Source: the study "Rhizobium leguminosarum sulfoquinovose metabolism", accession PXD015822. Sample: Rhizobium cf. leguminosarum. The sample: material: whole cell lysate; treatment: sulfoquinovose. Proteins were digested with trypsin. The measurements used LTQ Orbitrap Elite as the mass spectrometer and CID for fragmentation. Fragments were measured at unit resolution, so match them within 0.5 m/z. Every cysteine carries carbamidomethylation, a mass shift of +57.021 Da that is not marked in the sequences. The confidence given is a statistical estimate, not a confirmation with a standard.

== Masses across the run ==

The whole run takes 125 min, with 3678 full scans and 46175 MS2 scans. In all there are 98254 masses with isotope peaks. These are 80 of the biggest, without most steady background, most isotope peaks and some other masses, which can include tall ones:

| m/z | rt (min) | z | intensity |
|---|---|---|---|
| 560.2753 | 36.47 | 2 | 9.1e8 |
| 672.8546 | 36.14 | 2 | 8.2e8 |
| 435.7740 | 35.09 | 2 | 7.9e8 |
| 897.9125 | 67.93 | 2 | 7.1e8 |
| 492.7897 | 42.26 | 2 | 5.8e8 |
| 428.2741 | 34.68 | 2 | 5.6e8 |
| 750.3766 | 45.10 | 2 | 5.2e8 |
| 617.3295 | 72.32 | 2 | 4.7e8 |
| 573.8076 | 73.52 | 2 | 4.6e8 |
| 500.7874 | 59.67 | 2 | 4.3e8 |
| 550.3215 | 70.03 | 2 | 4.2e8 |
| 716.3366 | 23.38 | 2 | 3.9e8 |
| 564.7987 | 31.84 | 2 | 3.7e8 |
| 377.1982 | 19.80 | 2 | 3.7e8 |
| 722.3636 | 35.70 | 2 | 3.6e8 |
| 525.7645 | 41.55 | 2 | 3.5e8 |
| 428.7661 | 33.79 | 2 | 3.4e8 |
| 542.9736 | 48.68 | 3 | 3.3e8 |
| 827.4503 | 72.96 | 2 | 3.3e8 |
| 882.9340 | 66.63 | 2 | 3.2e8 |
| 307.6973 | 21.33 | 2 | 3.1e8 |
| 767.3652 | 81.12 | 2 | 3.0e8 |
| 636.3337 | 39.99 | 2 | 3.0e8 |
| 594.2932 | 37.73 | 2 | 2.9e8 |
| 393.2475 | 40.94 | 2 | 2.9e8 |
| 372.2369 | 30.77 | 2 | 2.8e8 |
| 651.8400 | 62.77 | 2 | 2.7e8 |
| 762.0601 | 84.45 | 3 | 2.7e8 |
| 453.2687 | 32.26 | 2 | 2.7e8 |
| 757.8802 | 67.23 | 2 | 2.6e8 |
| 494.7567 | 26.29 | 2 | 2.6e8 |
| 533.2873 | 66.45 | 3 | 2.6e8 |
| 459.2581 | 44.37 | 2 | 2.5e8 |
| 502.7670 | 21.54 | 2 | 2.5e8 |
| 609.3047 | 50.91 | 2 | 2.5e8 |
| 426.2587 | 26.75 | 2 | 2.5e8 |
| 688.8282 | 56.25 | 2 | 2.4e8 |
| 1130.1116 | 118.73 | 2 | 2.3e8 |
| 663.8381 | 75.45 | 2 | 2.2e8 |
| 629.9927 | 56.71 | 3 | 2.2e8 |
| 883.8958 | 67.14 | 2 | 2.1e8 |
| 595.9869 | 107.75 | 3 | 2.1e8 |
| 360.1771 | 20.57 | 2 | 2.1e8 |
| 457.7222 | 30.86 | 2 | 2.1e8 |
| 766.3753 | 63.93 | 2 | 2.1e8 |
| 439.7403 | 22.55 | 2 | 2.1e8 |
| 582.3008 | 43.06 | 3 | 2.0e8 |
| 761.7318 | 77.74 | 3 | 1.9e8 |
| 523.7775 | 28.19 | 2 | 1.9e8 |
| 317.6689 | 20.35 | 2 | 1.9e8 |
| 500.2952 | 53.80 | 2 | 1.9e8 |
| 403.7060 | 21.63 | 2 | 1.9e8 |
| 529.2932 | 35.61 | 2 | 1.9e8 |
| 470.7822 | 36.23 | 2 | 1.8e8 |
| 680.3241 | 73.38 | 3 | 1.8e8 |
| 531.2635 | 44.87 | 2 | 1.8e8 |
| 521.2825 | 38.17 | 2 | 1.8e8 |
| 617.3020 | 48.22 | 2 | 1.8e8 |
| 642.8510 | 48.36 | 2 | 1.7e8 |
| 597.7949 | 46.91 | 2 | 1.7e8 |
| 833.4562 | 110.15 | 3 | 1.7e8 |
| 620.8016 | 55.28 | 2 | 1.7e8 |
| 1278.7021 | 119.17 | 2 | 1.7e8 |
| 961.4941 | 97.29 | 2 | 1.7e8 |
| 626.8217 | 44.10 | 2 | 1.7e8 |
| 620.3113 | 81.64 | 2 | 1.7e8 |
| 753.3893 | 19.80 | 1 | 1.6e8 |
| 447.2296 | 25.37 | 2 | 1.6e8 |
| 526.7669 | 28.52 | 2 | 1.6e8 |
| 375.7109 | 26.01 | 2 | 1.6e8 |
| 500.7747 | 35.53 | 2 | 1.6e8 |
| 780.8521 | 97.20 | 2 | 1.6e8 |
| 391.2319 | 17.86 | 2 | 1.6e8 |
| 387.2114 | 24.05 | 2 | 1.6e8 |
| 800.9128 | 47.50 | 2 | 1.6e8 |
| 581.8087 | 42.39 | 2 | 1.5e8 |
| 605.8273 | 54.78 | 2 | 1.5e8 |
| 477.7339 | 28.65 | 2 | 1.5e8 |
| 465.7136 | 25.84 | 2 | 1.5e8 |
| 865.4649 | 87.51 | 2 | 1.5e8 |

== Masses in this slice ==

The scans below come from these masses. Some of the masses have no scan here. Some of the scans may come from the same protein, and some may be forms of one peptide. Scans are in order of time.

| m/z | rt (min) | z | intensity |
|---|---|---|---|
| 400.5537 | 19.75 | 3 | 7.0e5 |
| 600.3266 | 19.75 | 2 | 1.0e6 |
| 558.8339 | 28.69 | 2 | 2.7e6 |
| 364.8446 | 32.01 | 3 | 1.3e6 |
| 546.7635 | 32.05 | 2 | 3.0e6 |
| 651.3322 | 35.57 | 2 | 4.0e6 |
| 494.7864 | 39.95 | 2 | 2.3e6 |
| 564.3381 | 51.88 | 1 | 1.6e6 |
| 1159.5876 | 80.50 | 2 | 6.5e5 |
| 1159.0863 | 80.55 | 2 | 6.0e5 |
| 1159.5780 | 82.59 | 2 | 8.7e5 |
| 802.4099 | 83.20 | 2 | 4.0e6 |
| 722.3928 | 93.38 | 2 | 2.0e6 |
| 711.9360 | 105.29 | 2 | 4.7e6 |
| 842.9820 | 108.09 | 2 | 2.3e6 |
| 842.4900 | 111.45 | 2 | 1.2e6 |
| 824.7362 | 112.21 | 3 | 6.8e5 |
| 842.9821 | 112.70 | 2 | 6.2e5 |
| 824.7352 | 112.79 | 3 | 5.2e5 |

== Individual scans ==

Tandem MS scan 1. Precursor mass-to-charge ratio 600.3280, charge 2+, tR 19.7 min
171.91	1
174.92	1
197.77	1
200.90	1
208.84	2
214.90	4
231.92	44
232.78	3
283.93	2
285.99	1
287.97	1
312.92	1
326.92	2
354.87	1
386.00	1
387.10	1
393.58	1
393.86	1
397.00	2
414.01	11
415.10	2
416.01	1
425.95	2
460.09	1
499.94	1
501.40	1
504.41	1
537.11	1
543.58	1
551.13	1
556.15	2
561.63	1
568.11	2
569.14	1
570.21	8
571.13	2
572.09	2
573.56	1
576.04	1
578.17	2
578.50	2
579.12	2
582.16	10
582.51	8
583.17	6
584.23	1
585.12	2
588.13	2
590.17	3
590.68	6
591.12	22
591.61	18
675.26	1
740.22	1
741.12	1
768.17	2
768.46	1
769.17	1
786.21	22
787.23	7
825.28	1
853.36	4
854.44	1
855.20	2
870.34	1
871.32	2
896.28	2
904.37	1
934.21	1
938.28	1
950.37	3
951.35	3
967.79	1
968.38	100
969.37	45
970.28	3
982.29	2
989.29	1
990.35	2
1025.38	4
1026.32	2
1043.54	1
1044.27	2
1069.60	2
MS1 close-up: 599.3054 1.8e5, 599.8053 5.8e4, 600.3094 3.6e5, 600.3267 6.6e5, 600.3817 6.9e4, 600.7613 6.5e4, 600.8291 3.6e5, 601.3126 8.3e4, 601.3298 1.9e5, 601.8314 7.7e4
Candidate: ISGRPTQIDGR
Reliability: 99%
Protein: Iron-sulfur cluster carrier protein (A4U53_27560, A0A179BJF0, Rhizobium leguminosarum)
Fragment annotation: 231.92 is y2, 786.21 is y7, 414.01 is b4, 853.36 is b8, 968.38 is b9, 1025.38 is b10, 214.90 is y2-17, 570.21 is y5-18, 982.29 is y9-17, 397.00 is b4-17, 950.37 is b9-18, 591.12 is precursor-18^2, 415.10 is b4 M+1, 787.23 is y7 M+1, 854.44 is b8 M+1, 969.37 is b9 M+1, 1026.32 is b10 M+1

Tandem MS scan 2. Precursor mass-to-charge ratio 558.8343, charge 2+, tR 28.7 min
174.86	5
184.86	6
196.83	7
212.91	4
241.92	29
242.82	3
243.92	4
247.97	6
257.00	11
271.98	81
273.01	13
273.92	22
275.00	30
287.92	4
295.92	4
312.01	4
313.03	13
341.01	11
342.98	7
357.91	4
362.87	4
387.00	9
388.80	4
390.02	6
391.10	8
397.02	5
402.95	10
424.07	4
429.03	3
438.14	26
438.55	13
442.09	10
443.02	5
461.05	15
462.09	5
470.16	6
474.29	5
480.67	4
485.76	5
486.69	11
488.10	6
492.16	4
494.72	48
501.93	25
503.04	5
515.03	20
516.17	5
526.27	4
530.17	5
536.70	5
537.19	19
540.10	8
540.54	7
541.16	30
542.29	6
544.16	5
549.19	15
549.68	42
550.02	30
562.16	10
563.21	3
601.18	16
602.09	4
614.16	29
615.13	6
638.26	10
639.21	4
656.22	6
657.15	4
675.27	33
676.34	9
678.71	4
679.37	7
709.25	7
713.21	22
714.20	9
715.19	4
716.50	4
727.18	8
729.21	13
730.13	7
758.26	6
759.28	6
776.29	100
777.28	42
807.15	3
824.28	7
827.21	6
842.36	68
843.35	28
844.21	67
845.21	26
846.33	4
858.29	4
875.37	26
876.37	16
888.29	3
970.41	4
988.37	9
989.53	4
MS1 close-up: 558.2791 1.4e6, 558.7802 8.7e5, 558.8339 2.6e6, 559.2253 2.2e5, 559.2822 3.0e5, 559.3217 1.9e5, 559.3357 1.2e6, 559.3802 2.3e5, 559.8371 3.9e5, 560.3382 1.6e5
Candidate: GALVTLTADKK
Reliability: 99%
Protein: Iron-sulfur cluster carrier protein (A4U53_27560, A0A179BJF0, Rhizobium leguminosarum)
Fragment annotation: 275.00 is y2, 390.02 is y3, 461.05 is y4, 562.16 is y5, 675.27 is y6, 776.29 is y7, 875.37 is y8, 438.14 is y8^2, 988.37 is y9, 494.72 is y9^2, 241.92 is b3, 341.01 is b4, 442.09 is b5, 656.22 is b7, 727.18 is b8, 842.36 is b9, 257.00 is y2-18, 544.16 is y5-18, 758.26 is y7-18, 759.28 is y7-17, 424.07 is b5-18, 537.19 is b6-18, 638.26 is b7-18, 709.25 is b8-18, 824.28 is b9-18, 313.03 is a4, 549.68 is precursor-18^2, 462.09 is y4 M+1, 563.21 is y5 M+1, 639.21 is b7-18 M+1, 676.34 is y6 M+1, 777.28 is y7 M+1, 843.35 is b9 M+1, 876.37 is y8 M+1, 989.53 is y9 M+1

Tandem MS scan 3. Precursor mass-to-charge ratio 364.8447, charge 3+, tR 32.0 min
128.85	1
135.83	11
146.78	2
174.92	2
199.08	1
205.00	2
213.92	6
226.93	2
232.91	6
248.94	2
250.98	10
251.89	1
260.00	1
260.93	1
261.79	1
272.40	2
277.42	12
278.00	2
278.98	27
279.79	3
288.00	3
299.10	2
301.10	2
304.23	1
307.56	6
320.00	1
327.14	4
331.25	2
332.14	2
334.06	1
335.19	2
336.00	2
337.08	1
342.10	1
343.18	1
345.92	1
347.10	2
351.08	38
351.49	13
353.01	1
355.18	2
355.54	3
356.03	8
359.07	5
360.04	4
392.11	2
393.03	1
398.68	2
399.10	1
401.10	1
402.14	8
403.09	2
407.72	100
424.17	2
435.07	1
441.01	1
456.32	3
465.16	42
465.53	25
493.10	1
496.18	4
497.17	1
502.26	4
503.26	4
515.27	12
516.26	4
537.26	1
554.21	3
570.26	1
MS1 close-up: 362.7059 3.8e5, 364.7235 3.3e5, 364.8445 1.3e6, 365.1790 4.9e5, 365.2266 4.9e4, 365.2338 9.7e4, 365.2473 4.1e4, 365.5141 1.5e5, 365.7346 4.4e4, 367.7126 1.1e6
Candidate: YDIFGHGGAR
Reliability: 99%
Protein: Iron-sulfur cluster carrier protein (A4U53_27560, A0A179BJF0, Rhizobium leguminosarum)
Fragment annotation: 554.21 is y6, 277.42 is y6^2, 351.08 is y7^2, 407.72 is y8^2, 465.16 is y9^2, 278.98 is b2, 392.11 is b3, 250.98 is a2

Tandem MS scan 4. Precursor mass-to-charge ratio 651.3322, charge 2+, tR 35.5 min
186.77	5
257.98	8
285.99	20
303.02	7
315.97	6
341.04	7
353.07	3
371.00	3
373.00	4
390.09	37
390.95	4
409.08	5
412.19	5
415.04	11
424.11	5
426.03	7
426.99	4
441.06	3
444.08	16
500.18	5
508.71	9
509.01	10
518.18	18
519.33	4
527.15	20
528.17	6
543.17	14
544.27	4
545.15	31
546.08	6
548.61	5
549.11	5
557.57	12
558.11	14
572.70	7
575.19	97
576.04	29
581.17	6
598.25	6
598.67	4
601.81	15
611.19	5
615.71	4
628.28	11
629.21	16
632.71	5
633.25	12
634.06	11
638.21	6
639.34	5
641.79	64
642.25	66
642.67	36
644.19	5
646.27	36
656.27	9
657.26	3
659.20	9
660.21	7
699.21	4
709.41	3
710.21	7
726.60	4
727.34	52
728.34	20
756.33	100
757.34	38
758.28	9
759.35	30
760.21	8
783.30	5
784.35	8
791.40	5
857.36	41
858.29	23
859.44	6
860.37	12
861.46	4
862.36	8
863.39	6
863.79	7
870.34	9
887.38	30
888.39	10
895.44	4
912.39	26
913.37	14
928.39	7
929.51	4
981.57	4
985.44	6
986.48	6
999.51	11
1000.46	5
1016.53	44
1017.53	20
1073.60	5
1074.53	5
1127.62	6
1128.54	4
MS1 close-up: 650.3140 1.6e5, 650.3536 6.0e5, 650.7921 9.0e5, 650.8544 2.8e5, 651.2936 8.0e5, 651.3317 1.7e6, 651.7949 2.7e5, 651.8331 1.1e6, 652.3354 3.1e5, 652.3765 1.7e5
Candidate: VWEQLAGQSQR
Reliability: 65%
Also possible: VWEQIAGQSQR (30%)
Protein: Iron-sulfur cluster carrier protein (A4U53_27560, A0A179BJF0, Rhizobium leguminosarum)
Fragment annotation under the best match: 303.02 is y2, 390.09 is y3, 518.18 is y4, 575.19 is y5, 646.27 is y6, 759.35 is y7, 887.38 is y8, 444.08 is y8^2, 1016.53 is y9, 508.71 is y9^2, 601.81 is y10^2, 285.99 is b2, 415.04 is b3, 543.17 is b4, 656.27 is b5, 727.34 is b6, 784.35 is b7, 912.39 is b8, 999.51 is b9, 1127.62 is b10, 629.21 is y6-17, 870.34 is y8-17, 638.21 is b5-18, 710.21 is b6-17, 895.44 is b8-17, 257.98 is a2, 628.28 is y6-18 or a5, 642.25 is precursor-18^2, 390.95 is y3 M+1, 519.33 is y4 M+1, 544.27 is b4 M+1, 576.04 is y5 M+1, 657.26 is b5 M+1, 728.34 is b6 M+1, 760.21 is y7 M+1, 888.39 is y8 M+1, 913.37 is b8 M+1, 1000.46 is b9 M+1, 1017.53 is y9 M+1, 1128.54 is b10 M+1

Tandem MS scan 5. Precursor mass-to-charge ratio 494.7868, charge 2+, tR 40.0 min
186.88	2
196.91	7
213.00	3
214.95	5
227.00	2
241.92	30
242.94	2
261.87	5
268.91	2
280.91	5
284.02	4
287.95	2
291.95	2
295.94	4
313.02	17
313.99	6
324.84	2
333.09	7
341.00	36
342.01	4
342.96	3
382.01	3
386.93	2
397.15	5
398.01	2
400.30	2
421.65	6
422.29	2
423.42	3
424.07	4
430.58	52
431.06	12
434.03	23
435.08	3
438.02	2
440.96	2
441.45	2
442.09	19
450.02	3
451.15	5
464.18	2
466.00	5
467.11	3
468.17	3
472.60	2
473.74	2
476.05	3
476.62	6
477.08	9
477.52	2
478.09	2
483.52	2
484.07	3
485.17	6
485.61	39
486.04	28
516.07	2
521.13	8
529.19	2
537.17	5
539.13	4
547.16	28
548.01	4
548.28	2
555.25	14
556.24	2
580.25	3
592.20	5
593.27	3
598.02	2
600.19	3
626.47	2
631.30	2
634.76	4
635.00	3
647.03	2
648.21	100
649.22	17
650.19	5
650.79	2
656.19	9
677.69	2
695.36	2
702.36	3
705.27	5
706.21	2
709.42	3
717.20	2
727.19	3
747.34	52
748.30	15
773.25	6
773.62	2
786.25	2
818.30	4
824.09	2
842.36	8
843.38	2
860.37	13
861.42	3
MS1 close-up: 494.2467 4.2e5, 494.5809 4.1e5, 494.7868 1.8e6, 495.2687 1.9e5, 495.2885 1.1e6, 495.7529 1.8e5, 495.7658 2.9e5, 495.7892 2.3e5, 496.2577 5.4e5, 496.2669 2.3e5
Compared with scan 2, the neutral mass is about 128.09 Da lighter. Recurring here: that scan's b3, b4, b5 and b7. Moved by the same mass: that scan's y4 to 333.09 (y3 here), y5 to 434.03 (y4 here), y6 to 547.16 (y5 here), y7 to 648.21 (y6 here), y8 to 747.34 (y7 here).
Candidate: GALVTLTADK
Reliability: 99%
Protein: Iron-sulfur cluster carrier protein (A4U53_27560, A0A179BJF0, Rhizobium leguminosarum)
Fragment annotation: 333.09 is y3, 434.03 is y4, 547.16 is y5, 648.21 is y6, 747.34 is y7, 860.37 is y8, 430.58 is y8^2, 241.92 is b3, 341.00 is b4, 442.09 is b5, 555.25 is b6, 656.19 is b7, 529.19 is y5-18, 424.07 is b5-18, 537.17 is b6-18, 313.02 is a4, 485.61 is precursor-18^2, 435.08 is y4 M+1, 548.01 is y5 M+1, 556.24 is b6 M+1, 649.22 is y6 M+1, 748.30 is y7 M+1, 861.42 is y8 M+1

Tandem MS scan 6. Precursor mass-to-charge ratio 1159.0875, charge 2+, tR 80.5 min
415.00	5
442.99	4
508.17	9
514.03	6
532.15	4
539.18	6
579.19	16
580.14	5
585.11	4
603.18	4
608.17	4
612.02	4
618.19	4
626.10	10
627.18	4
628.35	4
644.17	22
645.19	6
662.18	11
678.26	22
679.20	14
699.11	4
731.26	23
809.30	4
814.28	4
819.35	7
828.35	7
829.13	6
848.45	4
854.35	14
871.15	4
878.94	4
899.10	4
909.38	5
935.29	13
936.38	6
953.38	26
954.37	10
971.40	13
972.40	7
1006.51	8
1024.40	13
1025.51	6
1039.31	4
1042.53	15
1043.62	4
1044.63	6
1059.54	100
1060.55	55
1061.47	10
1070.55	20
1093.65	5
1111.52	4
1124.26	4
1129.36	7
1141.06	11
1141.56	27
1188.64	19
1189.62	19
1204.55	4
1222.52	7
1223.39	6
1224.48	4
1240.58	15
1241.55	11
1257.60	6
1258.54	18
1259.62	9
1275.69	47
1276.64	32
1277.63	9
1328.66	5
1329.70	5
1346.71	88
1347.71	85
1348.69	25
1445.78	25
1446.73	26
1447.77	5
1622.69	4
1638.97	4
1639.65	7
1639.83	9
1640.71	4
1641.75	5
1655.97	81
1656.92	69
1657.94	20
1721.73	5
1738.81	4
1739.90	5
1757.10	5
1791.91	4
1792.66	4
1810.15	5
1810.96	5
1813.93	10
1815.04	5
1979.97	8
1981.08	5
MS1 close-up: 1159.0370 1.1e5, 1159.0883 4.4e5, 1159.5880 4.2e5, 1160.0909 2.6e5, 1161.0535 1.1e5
Candidate: ETSDAGTPLVASEPNGIVAGIYR
Reliability: 99%
Protein: Iron-sulfur cluster carrier protein (A4U53_27560, A0A179BJF0, Rhizobium leguminosarum)
Fragment annotation: 508.17 is y4, 579.19 is y5, 678.26 is y6, 848.45 is y8, 1059.54 is y10, 1188.64 is y11, 1275.69 is y12, 1346.71 is y13, 1445.78 is y14, 1655.97 is y16, 1757.10 is y17, 1813.93 is y18, 662.18 is b7, 971.40 is b10, 1042.53 is b11, 1258.54 is b13, 1639.83 is b17, 1738.81 is b18, 1979.97 is b21, 1257.60 is y12-18, 1328.66 is y13-18, 1329.70 is y13-17, 1638.97 is y16-17, 1739.90 is y17-17, 644.17 is b7-18, 854.35 is b9-18, 953.38 is b10-18, 1024.40 is b11-18, 1111.52 is b12-18, 1240.58 is b13-18, 1622.69 is b17-17, 1791.91 is b19-18, 731.26 is a8, 580.14 is y5 M+1, 645.19 is b7-18 M+1, 954.37 is b10-18 M+1, 972.40 is b10 M+1, 1025.51 is b11-18 M+1, 1043.62 is b11 M+1, 1060.55 is y10 M+1, 1241.55 is b13-18 M+1, 1259.62 is b13 M+1, 1276.64 is y12 M+1, 1347.71 is y13 M+1, 1446.73 is y14 M+1, 1640.71 is b17 M+1, 1656.92 is y16 M+1, 1815.04 is y18 M+1, 1981.08 is b21 M+1

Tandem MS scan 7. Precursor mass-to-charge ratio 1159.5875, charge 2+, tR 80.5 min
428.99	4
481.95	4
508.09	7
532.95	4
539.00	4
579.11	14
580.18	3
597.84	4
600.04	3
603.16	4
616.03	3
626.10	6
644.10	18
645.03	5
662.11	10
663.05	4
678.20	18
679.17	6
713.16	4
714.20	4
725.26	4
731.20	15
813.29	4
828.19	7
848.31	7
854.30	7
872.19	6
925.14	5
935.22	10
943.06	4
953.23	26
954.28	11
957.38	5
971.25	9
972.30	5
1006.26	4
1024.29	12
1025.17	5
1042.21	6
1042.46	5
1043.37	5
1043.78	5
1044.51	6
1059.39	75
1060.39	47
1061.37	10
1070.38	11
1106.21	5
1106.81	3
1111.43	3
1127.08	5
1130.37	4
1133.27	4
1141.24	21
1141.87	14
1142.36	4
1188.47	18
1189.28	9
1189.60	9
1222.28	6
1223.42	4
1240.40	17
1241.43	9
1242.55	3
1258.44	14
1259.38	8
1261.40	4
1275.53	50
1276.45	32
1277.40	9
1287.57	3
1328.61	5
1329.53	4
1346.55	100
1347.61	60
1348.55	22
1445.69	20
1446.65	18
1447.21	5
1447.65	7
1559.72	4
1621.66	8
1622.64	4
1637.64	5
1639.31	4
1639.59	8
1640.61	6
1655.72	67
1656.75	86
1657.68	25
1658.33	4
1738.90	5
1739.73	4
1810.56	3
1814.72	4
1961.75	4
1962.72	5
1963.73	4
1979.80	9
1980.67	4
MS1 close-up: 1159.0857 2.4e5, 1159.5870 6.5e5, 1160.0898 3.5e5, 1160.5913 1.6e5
Candidate: ETSDAGTPLVASEPNGIVAGIYR isolated at M+1
Reliability: 98%
Protein: Iron-sulfur cluster carrier protein (A4U53_27560, A0A179BJF0, Rhizobium leguminosarum)
Fragment annotation: 508.09 is y4, 579.11 is y5, 678.20 is y6, 848.31 is y8, 1059.39 is y10, 1188.47 is y11, 1275.53 is y12, 1346.55 is y13, 1445.69 is y14, 1655.72 is y16, 943.06 is y19^2, 662.11 is b7, 872.19 is b9, 971.25 is b10, 1042.21 is b11, 1258.44 is b13, 1639.59 is b17, 1979.80 is b21, 1328.61 is y13-18, 644.10 is b7-18, 854.30 is b9-18, 953.23 is b10-18, 1024.29 is b11-18, 1111.43 is b12-18, 1240.40 is b13-18, 1621.66 is b17-18, 1961.75 is b21-18, 731.20 is a8, 580.18 is y5 M+1, 645.03 is b7-18 M+1, 663.05 is b7 M+1, 679.17 is y6 M+1, 954.28 is b10-18 M+1, 972.30 is b10 M+1, 1025.17 is b11-18 M+1, 1060.39 is y10 M+1, 1189.28 is y11 M+1, 1241.43 is b13-18 M+1, 1259.38 is b13 M+1, 1276.45 is y12 M+1, 1347.61 is y13 M+1, 1446.65 is y14 M+1, 1640.61 is b17 M+1, 1656.75 is y16 M+1, 1980.67 is b21 M+1

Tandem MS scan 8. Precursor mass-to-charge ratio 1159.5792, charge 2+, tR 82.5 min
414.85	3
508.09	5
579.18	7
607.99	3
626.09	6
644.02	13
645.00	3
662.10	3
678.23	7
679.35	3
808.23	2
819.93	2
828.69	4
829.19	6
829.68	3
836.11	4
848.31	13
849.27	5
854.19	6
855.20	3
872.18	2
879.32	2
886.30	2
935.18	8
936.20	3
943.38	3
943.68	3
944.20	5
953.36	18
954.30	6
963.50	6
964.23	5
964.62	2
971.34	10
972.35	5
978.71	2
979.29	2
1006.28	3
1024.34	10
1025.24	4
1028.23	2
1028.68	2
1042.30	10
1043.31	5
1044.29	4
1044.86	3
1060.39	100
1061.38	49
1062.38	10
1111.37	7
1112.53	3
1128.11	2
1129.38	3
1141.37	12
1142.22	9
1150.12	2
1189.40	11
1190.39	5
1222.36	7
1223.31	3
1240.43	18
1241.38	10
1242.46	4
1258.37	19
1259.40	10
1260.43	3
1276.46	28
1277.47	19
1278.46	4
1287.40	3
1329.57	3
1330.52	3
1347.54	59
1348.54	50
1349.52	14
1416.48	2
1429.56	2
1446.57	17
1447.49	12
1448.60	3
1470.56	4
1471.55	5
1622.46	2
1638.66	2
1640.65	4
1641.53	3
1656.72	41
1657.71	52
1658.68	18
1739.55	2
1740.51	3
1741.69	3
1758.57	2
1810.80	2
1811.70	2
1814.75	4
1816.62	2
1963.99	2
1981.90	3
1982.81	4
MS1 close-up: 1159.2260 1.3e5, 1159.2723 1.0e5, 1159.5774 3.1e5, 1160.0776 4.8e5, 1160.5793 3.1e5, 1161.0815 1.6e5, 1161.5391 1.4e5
Compared with scan 6, the neutral mass is about 0.98 Da heavier. Recurring here: that scan's b7, b10, b11, b13, y4, y5, y6 and y8.
Candidate: ETSDAGTPLVASEPN[+0.9840]GIVAGIYR
Reliability: 98%
Protein: Iron-sulfur cluster carrier protein (A4U53_27560, A0A179BJF0, Rhizobium leguminosarum)
Fragment annotation: 508.09 is y4, 579.18 is y5, 678.23 is y6, 848.31 is y8, 1060.39 is y10, 1189.40 is y11, 1276.46 is y12, 1347.54 is y13, 1446.57 is y14, 1656.72 is y16, 1814.75 is y18, 662.10 is b7, 872.18 is b9, 971.34 is b10, 1042.30 is b11, 1129.38 is b12, 1258.37 is b13, 1470.56 is b15, 1640.65 is b17, 1739.55 is b18, 1810.80 is b19, 1329.57 is y13-18, 1330.52 is y13-17, 1429.56 is y14-17, 1638.66 is y16-18, 1982.81 is y20-18, 644.02 is b7-18, 854.19 is b9-18, 953.36 is b10-18, 1024.34 is b11-18, 1111.37 is b12-18, 1240.43 is b13-18, 645.00 is b7-18 M+1, 679.35 is y6 M+1, 849.27 is y8 M+1, 972.35 is b10 M+1, 1025.24 is b11-18 M+1, 1061.38 is y10 M+1, 1112.53 is b12-18 M+1, 1190.39 is y11 M+1, 1241.38 is b13-18 M+1, 1259.40 is b13 M+1, 1277.47 is y12 M+1, 1348.54 is y13 M+1, 1447.49 is y14 M+1, 1641.53 is b17 M+1, 1657.71 is y16 M+1, 1811.70 is b19 M+1

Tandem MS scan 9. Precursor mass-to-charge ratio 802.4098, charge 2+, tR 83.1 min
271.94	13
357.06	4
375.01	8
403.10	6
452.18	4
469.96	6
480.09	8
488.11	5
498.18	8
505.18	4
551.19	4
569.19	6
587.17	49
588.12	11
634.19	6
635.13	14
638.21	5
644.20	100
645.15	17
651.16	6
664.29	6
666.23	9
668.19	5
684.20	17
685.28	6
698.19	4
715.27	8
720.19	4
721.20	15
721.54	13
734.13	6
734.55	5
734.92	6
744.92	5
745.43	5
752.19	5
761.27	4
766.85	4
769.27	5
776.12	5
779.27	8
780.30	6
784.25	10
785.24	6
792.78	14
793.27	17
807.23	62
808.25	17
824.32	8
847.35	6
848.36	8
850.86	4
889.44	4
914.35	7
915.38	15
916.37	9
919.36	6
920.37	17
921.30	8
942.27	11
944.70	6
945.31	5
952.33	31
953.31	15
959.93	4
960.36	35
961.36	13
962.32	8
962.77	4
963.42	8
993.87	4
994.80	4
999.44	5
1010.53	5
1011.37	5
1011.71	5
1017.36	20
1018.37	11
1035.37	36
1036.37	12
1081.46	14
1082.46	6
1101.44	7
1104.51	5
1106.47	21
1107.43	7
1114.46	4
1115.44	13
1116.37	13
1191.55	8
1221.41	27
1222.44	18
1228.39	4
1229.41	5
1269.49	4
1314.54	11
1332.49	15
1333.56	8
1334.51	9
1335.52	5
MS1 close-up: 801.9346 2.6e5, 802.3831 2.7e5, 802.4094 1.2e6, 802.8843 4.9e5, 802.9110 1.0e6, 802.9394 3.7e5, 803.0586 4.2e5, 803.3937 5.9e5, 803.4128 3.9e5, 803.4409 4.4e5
Candidate: VGILDADIYGPSMPR
Reliability: 99%
Protein: Iron-sulfur cluster carrier protein (A4U53_27560, A0A179BJF0, Rhizobium leguminosarum)
Fragment annotation: 271.94 is y2, 403.10 is y3, 587.17 is y5, 644.20 is y6, 807.23 is y7, 920.37 is y8, 1035.37 is y9, 1106.47 is y10, 1221.41 is y11, 1334.51 is y12, 498.18 is b5, 684.20 is b7, 960.36 is b9, 1017.36 is b10, 1114.46 is b11, 1332.49 is b13, 480.09 is b5-18, 551.19 is b6-18, 666.23 is b7-18, 779.27 is b8-18, 942.27 is b9-18, 999.44 is b10-18, 1314.54 is b13-18, 769.27 is a8, 793.27 is precursor-18^2, 588.12 is y5 M+1, 645.15 is y6 M+1, 685.28 is b7 M+1, 808.25 is y7 M+1, 921.30 is y8 M+1, 961.36 is b9 M+1, 1036.37 is y9 M+1, 1107.43 is y10 M+1, 1222.44 is y11 M+1, 1333.56 is b13 M+1, 1335.52 is y12 M+1

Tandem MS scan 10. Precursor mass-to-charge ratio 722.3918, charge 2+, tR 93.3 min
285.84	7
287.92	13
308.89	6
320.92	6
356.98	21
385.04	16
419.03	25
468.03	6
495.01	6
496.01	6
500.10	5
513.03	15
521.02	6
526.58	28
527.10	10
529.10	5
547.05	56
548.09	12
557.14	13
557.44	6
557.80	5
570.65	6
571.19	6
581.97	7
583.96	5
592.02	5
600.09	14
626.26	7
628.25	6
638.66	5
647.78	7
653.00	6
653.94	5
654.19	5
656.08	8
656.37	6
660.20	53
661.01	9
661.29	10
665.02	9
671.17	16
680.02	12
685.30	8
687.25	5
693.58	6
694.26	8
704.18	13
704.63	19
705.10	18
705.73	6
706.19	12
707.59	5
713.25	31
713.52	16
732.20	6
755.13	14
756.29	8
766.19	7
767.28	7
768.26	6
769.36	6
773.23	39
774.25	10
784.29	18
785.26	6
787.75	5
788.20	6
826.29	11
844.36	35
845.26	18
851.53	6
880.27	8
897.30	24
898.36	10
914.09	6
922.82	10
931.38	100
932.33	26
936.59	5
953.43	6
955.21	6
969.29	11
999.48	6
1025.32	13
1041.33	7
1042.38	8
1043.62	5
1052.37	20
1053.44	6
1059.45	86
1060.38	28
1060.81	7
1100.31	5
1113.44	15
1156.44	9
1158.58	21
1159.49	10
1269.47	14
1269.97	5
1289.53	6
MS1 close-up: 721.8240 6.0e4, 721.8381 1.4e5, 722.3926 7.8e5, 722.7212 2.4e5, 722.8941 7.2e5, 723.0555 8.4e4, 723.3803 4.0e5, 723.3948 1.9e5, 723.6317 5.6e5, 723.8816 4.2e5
Candidate: GPMVQSALLQMLR
Reliability: 99%
Protein: Iron-sulfur cluster carrier protein (A4U53_27560, A0A179BJF0, Rhizobium leguminosarum)
Fragment annotation: 287.92 is y2, 419.03 is y3, 547.05 is y4, 660.20 is y5, 773.23 is y6, 844.36 is y7, 931.38 is y8, 1059.45 is y9, 1158.58 is y10, 1289.53 is y11, 385.04 is b4, 513.03 is b5, 600.09 is b6, 671.17 is b7, 784.29 is b8, 897.30 is b9, 1025.32 is b10, 1156.44 is b11, 1269.47 is b12, 529.10 is y4-18, 826.29 is y7-18, 1042.38 is y9-17, 495.01 is b5-18, 766.19 is b8-18, 880.27 is b9-17, 356.98 is a4, 713.25 is precursor-18^2, 548.09 is y4 M+1, 661.01 is y5 M+1, 774.25 is y6 M+1, 785.26 is b8 M+1, 845.26 is y7 M+1, 898.36 is b9 M+1, 932.33 is y8 M+1, 1060.38 is y9 M+1, 1159.49 is y10 M+1

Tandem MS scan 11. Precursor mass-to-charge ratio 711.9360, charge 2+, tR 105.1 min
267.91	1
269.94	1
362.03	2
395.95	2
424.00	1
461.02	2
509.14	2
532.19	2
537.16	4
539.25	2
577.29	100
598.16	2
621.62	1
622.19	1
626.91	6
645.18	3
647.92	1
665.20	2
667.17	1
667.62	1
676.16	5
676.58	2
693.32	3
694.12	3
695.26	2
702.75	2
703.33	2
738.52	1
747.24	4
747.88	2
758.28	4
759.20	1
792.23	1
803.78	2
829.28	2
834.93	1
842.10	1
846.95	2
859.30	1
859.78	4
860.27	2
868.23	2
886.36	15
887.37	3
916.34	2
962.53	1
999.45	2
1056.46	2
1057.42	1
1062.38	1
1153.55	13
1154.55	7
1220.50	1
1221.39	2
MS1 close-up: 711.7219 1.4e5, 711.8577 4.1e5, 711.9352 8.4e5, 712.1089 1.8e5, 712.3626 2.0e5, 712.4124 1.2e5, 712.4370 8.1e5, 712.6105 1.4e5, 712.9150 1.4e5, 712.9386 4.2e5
Candidate: IGVPGIGAIIAVASGK
Reliability: 99%
Protein: Iron-sulfur cluster carrier protein (A4U53_27560, A0A179BJF0, Rhizobium leguminosarum)
Fragment annotation: 461.02 is y5, 645.18 is y7, 758.28 is y8, 829.28 is y9, 886.36 is y10, 1056.46 is y12, 1153.55 is y13, 577.29 is y13^2, 626.91 is y14^2, 537.16 is b6, 509.14 is a6, 759.20 is y8 M+1, 887.37 is y10 M+1, 1057.42 is y12 M+1, 1154.55 is y13 M+1

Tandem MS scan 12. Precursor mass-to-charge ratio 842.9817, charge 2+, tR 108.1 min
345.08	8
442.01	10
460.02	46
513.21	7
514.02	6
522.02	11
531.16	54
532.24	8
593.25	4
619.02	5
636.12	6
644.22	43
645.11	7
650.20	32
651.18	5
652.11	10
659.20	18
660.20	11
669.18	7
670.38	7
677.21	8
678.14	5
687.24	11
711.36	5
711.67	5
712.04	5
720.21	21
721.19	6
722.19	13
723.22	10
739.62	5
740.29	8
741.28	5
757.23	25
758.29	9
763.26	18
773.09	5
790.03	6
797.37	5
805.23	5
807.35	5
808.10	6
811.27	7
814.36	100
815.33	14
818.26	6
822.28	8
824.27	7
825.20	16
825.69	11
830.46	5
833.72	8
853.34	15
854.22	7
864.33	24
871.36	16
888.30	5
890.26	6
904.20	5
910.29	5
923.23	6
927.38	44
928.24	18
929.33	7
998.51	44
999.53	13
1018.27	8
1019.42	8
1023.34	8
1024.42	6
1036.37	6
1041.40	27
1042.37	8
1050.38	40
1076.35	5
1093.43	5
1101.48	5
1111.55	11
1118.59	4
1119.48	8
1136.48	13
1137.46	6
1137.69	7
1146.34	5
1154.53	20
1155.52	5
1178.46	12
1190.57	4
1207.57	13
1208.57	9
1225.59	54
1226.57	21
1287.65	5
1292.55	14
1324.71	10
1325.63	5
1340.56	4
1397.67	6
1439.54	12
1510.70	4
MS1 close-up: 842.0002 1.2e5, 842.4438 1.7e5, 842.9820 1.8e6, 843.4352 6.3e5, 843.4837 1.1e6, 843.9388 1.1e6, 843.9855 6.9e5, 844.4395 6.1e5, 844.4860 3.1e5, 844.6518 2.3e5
Candidate: STTAVNLALGLLAN[+0.9840]GLR
Reliability: 80%
Also possible: anything else (20%)
Protein: Iron-sulfur cluster carrier protein (A4U53_27560, A0A179BJF0, Rhizobium leguminosarum), if the peptide is right
Fragment annotation: 345.08 is y3, 531.16 is y5, 644.22 is y6, 757.23 is y7, 814.36 is y8, 927.38 is y9, 998.51 is y10, 1111.55 is y11, 1225.59 is y12, 1324.71 is y13, 687.24 is b7, 758.29 is b8, 871.36 is b9, 1041.40 is b11, 1154.53 is b12, 1340.56 is b14, 1397.67 is b15, 1510.70 is b16, 513.21 is y5-18, 797.37 is y8-17, 669.18 is b7-18, 853.34 is b9-18, 1136.48 is b12-18, 1207.57 is b13-18, 659.20 is a7, 442.01 is b5-18 or y4-18, 460.02 is y4 or b5, 833.72 is precursor-18^2, 532.24 is y5 M+1, 645.11 is y6 M+1, 815.33 is y8 M+1, 854.22 is b9-18 M+1, 928.24 is y9 M+1, 999.53 is y10 M+1, 1042.37 is b11 M+1, 1155.52 is b12 M+1, 1226.57 is y12 M+1, 1325.63 is y13 M+1

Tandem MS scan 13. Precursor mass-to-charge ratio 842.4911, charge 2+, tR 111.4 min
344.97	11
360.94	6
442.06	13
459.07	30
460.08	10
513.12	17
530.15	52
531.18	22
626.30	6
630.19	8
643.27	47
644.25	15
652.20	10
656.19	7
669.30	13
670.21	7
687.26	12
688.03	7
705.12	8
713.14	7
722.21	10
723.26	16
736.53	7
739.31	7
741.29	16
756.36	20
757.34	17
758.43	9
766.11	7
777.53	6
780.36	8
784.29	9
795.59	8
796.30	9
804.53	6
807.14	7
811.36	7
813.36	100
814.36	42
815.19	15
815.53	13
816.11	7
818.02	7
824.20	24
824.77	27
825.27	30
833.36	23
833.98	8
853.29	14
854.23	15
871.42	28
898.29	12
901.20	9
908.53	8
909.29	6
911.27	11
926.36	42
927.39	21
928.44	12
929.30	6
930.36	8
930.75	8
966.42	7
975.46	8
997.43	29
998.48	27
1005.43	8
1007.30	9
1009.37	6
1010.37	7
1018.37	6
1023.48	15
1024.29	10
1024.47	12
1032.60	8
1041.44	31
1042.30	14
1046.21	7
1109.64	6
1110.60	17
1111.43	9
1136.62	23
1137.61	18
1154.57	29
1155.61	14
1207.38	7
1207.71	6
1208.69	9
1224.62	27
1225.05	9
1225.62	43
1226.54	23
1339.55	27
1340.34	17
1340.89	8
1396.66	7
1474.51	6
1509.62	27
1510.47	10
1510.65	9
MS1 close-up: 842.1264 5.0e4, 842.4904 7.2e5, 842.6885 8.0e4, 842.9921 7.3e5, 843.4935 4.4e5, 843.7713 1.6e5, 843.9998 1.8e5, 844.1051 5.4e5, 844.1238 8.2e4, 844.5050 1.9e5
Candidate: STTAVNLALGLLANGLR
Reliability: 99%
Protein: Iron-sulfur cluster carrier protein (A4U53_27560, A0A179BJF0, Rhizobium leguminosarum)
Fragment annotation: 344.97 is y3, 459.07 is y4, 530.15 is y5, 643.27 is y6, 756.36 is y7, 813.36 is y8, 926.36 is y9, 997.43 is y10, 1110.60 is y11, 1224.62 is y12, 360.94 is b4, 460.08 is b5, 687.26 is b7, 871.42 is b9, 1041.44 is b11, 1154.57 is b12, 1225.62 is b13, 1339.55 is b14, 1396.66 is b15, 1509.62 is b16, 513.12 is y5-17, 626.30 is y6-17, 796.30 is y8-17, 669.30 is b7-18, 741.29 is b8-17, 853.29 is b9-18, 911.27 is b10-17, 1023.48 is b11-18, 1136.62 is b12-18, 442.06 is b5-18 or y4-17, 833.36 is precursor-18^2, 531.18 is y5 M+1, 644.25 is y6 M+1, 814.36 is y8 M+1, 927.39 is y9 M+1, 1024.29 is b11-18 M+1, 1042.30 is b11 M+1, 1111.43 is y11 M+1, 1137.61 is b12-18 M+1, 1155.61 is b12 M+1, 1226.54 is b13 M+1, 1510.47 is b16 M+1

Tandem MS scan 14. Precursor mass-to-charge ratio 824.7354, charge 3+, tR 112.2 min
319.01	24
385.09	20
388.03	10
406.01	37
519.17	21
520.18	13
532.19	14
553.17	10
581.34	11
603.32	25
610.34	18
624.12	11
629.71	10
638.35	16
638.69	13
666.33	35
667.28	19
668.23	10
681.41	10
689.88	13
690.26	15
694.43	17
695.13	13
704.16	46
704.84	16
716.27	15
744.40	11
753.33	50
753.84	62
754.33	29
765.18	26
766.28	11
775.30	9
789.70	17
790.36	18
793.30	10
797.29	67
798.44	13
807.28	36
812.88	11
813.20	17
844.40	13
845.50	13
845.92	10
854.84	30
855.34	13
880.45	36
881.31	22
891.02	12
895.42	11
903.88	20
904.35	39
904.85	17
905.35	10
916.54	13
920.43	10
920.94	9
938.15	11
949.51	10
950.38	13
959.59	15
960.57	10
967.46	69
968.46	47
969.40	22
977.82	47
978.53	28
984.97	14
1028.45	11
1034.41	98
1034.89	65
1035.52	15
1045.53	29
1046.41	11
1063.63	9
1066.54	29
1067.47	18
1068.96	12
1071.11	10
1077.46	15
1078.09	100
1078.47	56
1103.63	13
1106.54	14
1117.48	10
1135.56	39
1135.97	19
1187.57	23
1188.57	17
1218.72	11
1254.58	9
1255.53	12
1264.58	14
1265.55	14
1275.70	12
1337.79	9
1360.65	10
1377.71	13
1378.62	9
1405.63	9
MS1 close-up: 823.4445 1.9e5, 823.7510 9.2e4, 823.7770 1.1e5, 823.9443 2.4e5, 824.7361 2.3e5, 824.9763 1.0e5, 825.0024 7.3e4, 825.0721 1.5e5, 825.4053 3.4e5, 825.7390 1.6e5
Candidate: GPDLEHDIVELGMVSDVFISDGK
Reliability: 99%
Protein: Iron-sulfur cluster carrier protein (A4U53_27560, A0A179BJF0, Rhizobium leguminosarum)
Fragment annotation: 319.01 is y3, 406.01 is y4, 519.17 is y5, 666.33 is y6, 880.45 is y8, 967.46 is y9, 1066.54 is y10, 1254.58 is y12, 1045.53 is y19^2, 1275.70 is b12, 638.35 is b12^2, 704.16 is b13^2, 753.84 is b14^2, 797.29 is b15^2, 904.35 is b17^2, 977.82 is b18^2, 1034.41 is b19^2, 950.38 is y9-17, 854.84 is y16^2 or b16^2, 1077.46 is b20^2 or a10, 667.28 is y6 M+1, 881.31 is y8 M+1, 968.46 is y9 M+1, 1067.47 is y10 M+1

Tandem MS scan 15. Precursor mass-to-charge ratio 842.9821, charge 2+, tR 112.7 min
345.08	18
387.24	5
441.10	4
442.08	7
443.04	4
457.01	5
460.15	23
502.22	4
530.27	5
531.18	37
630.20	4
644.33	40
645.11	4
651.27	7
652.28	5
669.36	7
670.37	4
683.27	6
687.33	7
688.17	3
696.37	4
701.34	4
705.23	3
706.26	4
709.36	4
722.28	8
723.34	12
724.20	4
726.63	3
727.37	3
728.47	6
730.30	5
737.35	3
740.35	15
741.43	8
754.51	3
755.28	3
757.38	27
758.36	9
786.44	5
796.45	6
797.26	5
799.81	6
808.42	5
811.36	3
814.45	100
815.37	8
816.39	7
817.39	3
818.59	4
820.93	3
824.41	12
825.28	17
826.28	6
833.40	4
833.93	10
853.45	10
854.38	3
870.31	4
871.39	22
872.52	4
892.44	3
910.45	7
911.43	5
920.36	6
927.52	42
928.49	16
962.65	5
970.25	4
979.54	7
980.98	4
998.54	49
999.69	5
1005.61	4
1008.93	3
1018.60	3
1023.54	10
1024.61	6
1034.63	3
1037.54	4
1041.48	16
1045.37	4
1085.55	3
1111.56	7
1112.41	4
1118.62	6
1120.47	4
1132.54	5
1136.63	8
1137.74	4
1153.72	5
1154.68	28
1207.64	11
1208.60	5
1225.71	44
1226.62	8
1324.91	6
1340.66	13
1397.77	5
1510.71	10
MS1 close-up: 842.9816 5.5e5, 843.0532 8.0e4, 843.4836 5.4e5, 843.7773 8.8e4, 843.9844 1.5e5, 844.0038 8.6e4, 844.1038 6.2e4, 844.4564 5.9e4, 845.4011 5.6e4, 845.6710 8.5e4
Against scan 13, this peptide measures about 0.98 Da heavier. Recurring here: that scan's b7, b9, b11, b12 and y3.
Candidate: STTAVNLALGLLAN[+0.9840]GLR
Reliability: 70%
Also possible: anything else (30%)
Protein: Iron-sulfur cluster carrier protein (A4U53_27560, A0A179BJF0, Rhizobium leguminosarum), if the peptide is right
Fragment annotation: 345.08 is y3, 531.18 is y5, 644.33 is y6, 757.38 is y7, 814.45 is y8, 927.52 is y9, 998.54 is y10, 1111.56 is y11, 1225.71 is y12, 687.33 is b7, 758.36 is b8, 871.39 is b9, 928.49 is b10, 1041.48 is b11, 1154.68 is b12, 1340.66 is b14, 1397.77 is b15, 1510.71 is b16, 796.45 is y8-18, 669.36 is b7-18, 853.45 is b9-18, 1023.54 is b11-18, 1136.63 is b12-18, 1207.64 is b13-18, 730.30 is a8, 460.15 is y4 or b5, 740.35 is b8-18 or y7-17, 833.93 is precursor-18^2, 688.17 is b7 M+1, 815.37 is y8 M+1, 872.52 is b9 M+1, 999.69 is y10 M+1, 1112.41 is y11 M+1, 1137.74 is b12-18 M+1, 1226.62 is y12 M+1

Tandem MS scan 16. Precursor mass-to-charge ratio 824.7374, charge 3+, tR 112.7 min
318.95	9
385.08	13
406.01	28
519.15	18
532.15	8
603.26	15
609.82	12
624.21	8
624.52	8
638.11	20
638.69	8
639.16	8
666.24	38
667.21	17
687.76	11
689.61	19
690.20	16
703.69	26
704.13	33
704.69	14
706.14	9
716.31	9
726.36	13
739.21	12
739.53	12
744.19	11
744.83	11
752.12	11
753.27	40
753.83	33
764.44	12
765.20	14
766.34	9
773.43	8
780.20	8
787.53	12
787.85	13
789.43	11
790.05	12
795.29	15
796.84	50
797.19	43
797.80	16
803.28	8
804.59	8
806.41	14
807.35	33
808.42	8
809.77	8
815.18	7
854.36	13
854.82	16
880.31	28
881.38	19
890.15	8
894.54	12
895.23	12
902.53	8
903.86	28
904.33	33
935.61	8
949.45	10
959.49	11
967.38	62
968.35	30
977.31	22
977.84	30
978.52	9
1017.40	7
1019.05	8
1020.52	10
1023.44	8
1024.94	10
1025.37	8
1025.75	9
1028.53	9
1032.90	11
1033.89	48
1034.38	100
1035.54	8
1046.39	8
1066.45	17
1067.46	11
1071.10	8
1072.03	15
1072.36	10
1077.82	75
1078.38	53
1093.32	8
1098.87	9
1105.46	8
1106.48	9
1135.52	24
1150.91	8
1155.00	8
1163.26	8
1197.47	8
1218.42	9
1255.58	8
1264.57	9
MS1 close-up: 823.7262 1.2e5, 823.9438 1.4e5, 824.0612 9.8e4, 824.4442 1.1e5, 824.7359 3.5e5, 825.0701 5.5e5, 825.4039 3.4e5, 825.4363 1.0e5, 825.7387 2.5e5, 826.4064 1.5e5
The same precursor as scan 14. Recurring here: scan 14's b19^2, y3, y4, y5, y6, y8, y9 and y10.
Candidate: GPDLEHDIVELGMVSDVFISDGK
Reliability: 99%
Protein: Iron-sulfur cluster carrier protein (A4U53_27560, A0A179BJF0, Rhizobium leguminosarum)
Fragment annotation: 318.95 is y3, 406.01 is y4, 519.15 is y5, 666.24 is y6, 765.20 is y7, 880.31 is y8, 967.38 is y9, 1066.45 is y10, 1197.47 is y11, 1105.46 is b10, 1218.42 is b11, 609.82 is b11^2, 638.69 is b12^2, 704.13 is b13^2, 753.27 is b14^2, 796.84 is b15^2, 854.36 is b16^2, 904.33 is b17^2, 977.84 is b18^2, 1034.38 is b19^2, 1077.82 is b20^2, 667.21 is y6 M+1, 881.38 is y8 M+1, 968.35 is y9 M+1, 1067.46 is y10 M+1

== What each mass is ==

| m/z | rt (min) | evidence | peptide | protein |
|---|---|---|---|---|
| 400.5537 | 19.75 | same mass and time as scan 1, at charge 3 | ISGRPTQIDGR | Iron-sulfur cluster carrier protein (A0A179BJF0) |
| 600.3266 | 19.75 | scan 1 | ISGRPTQIDGR | Iron-sulfur cluster carrier protein (A0A179BJF0) |
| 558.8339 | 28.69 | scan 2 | GALVTLTADKK | Iron-sulfur cluster carrier protein (A0A179BJF0) |
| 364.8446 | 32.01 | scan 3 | YDIFGHGGAR | Iron-sulfur cluster carrier protein (A0A179BJF0) |
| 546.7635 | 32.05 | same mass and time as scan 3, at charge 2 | YDIFGHGGAR | Iron-sulfur cluster carrier protein (A0A179BJF0) |
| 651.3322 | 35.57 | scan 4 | VWEQLAGQSQR (I or L uncertain) | Iron-sulfur cluster carrier protein (A0A179BJF0) |
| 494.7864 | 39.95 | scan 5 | GALVTLTADK | Iron-sulfur cluster carrier protein (A0A179BJF0) |
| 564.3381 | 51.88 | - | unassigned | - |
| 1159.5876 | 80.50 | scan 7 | ETSDAGTPLVASEPNGIVAGIYR isolated at M+1 | Iron-sulfur cluster carrier protein (A0A179BJF0) |
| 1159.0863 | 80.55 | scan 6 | ETSDAGTPLVASEPNGIVAGIYR | Iron-sulfur cluster carrier protein (A0A179BJF0) |
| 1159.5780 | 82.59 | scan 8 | ETSDAGTPLVASEPN[+0.9840]GIVAGIYR | Iron-sulfur cluster carrier protein (A0A179BJF0) |
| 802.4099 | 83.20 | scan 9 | VGILDADIYGPSMPR | Iron-sulfur cluster carrier protein (A0A179BJF0) |
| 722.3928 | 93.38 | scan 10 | GPMVQSALLQMLR | Iron-sulfur cluster carrier protein (A0A179BJF0) |
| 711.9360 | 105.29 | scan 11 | IGVPGIGAIIAVASGK | Iron-sulfur cluster carrier protein (A0A179BJF0) |
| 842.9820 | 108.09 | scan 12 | STTAVNLALGLLAN[+0.9840]GLR (uncertain) | Iron-sulfur cluster carrier protein (A0A179BJF0), if the peptide is right |
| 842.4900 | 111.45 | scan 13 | STTAVNLALGLLANGLR | Iron-sulfur cluster carrier protein (A0A179BJF0) |
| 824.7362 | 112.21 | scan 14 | GPDLEHDIVELGMVSDVFISDGK | Iron-sulfur cluster carrier protein (A0A179BJF0) |
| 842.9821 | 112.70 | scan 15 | STTAVNLALGLLAN[+0.9840]GLR (uncertain) | Iron-sulfur cluster carrier protein (A0A179BJF0), if the peptide is right |
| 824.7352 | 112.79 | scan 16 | GPDLEHDIVELGMVSDVFISDGK | Iron-sulfur cluster carrier protein (A0A179BJF0) |

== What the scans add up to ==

- Scans 1, 2, 3, 4, 5, 6, 7, 8, 9, 10, 11, 13, 14 and 16: 11 peptides of Iron-sulfur cluster carrier protein (A4U53_27560, A0A179BJF0, Rhizobium leguminosarum). These scans cover residues 18-40, 74-84, 121-136, 142-173, 177-187, 216-228, 309-318, 340-362 and 368-378 of its 386 residues. Scans 12 and 15 may belong here too.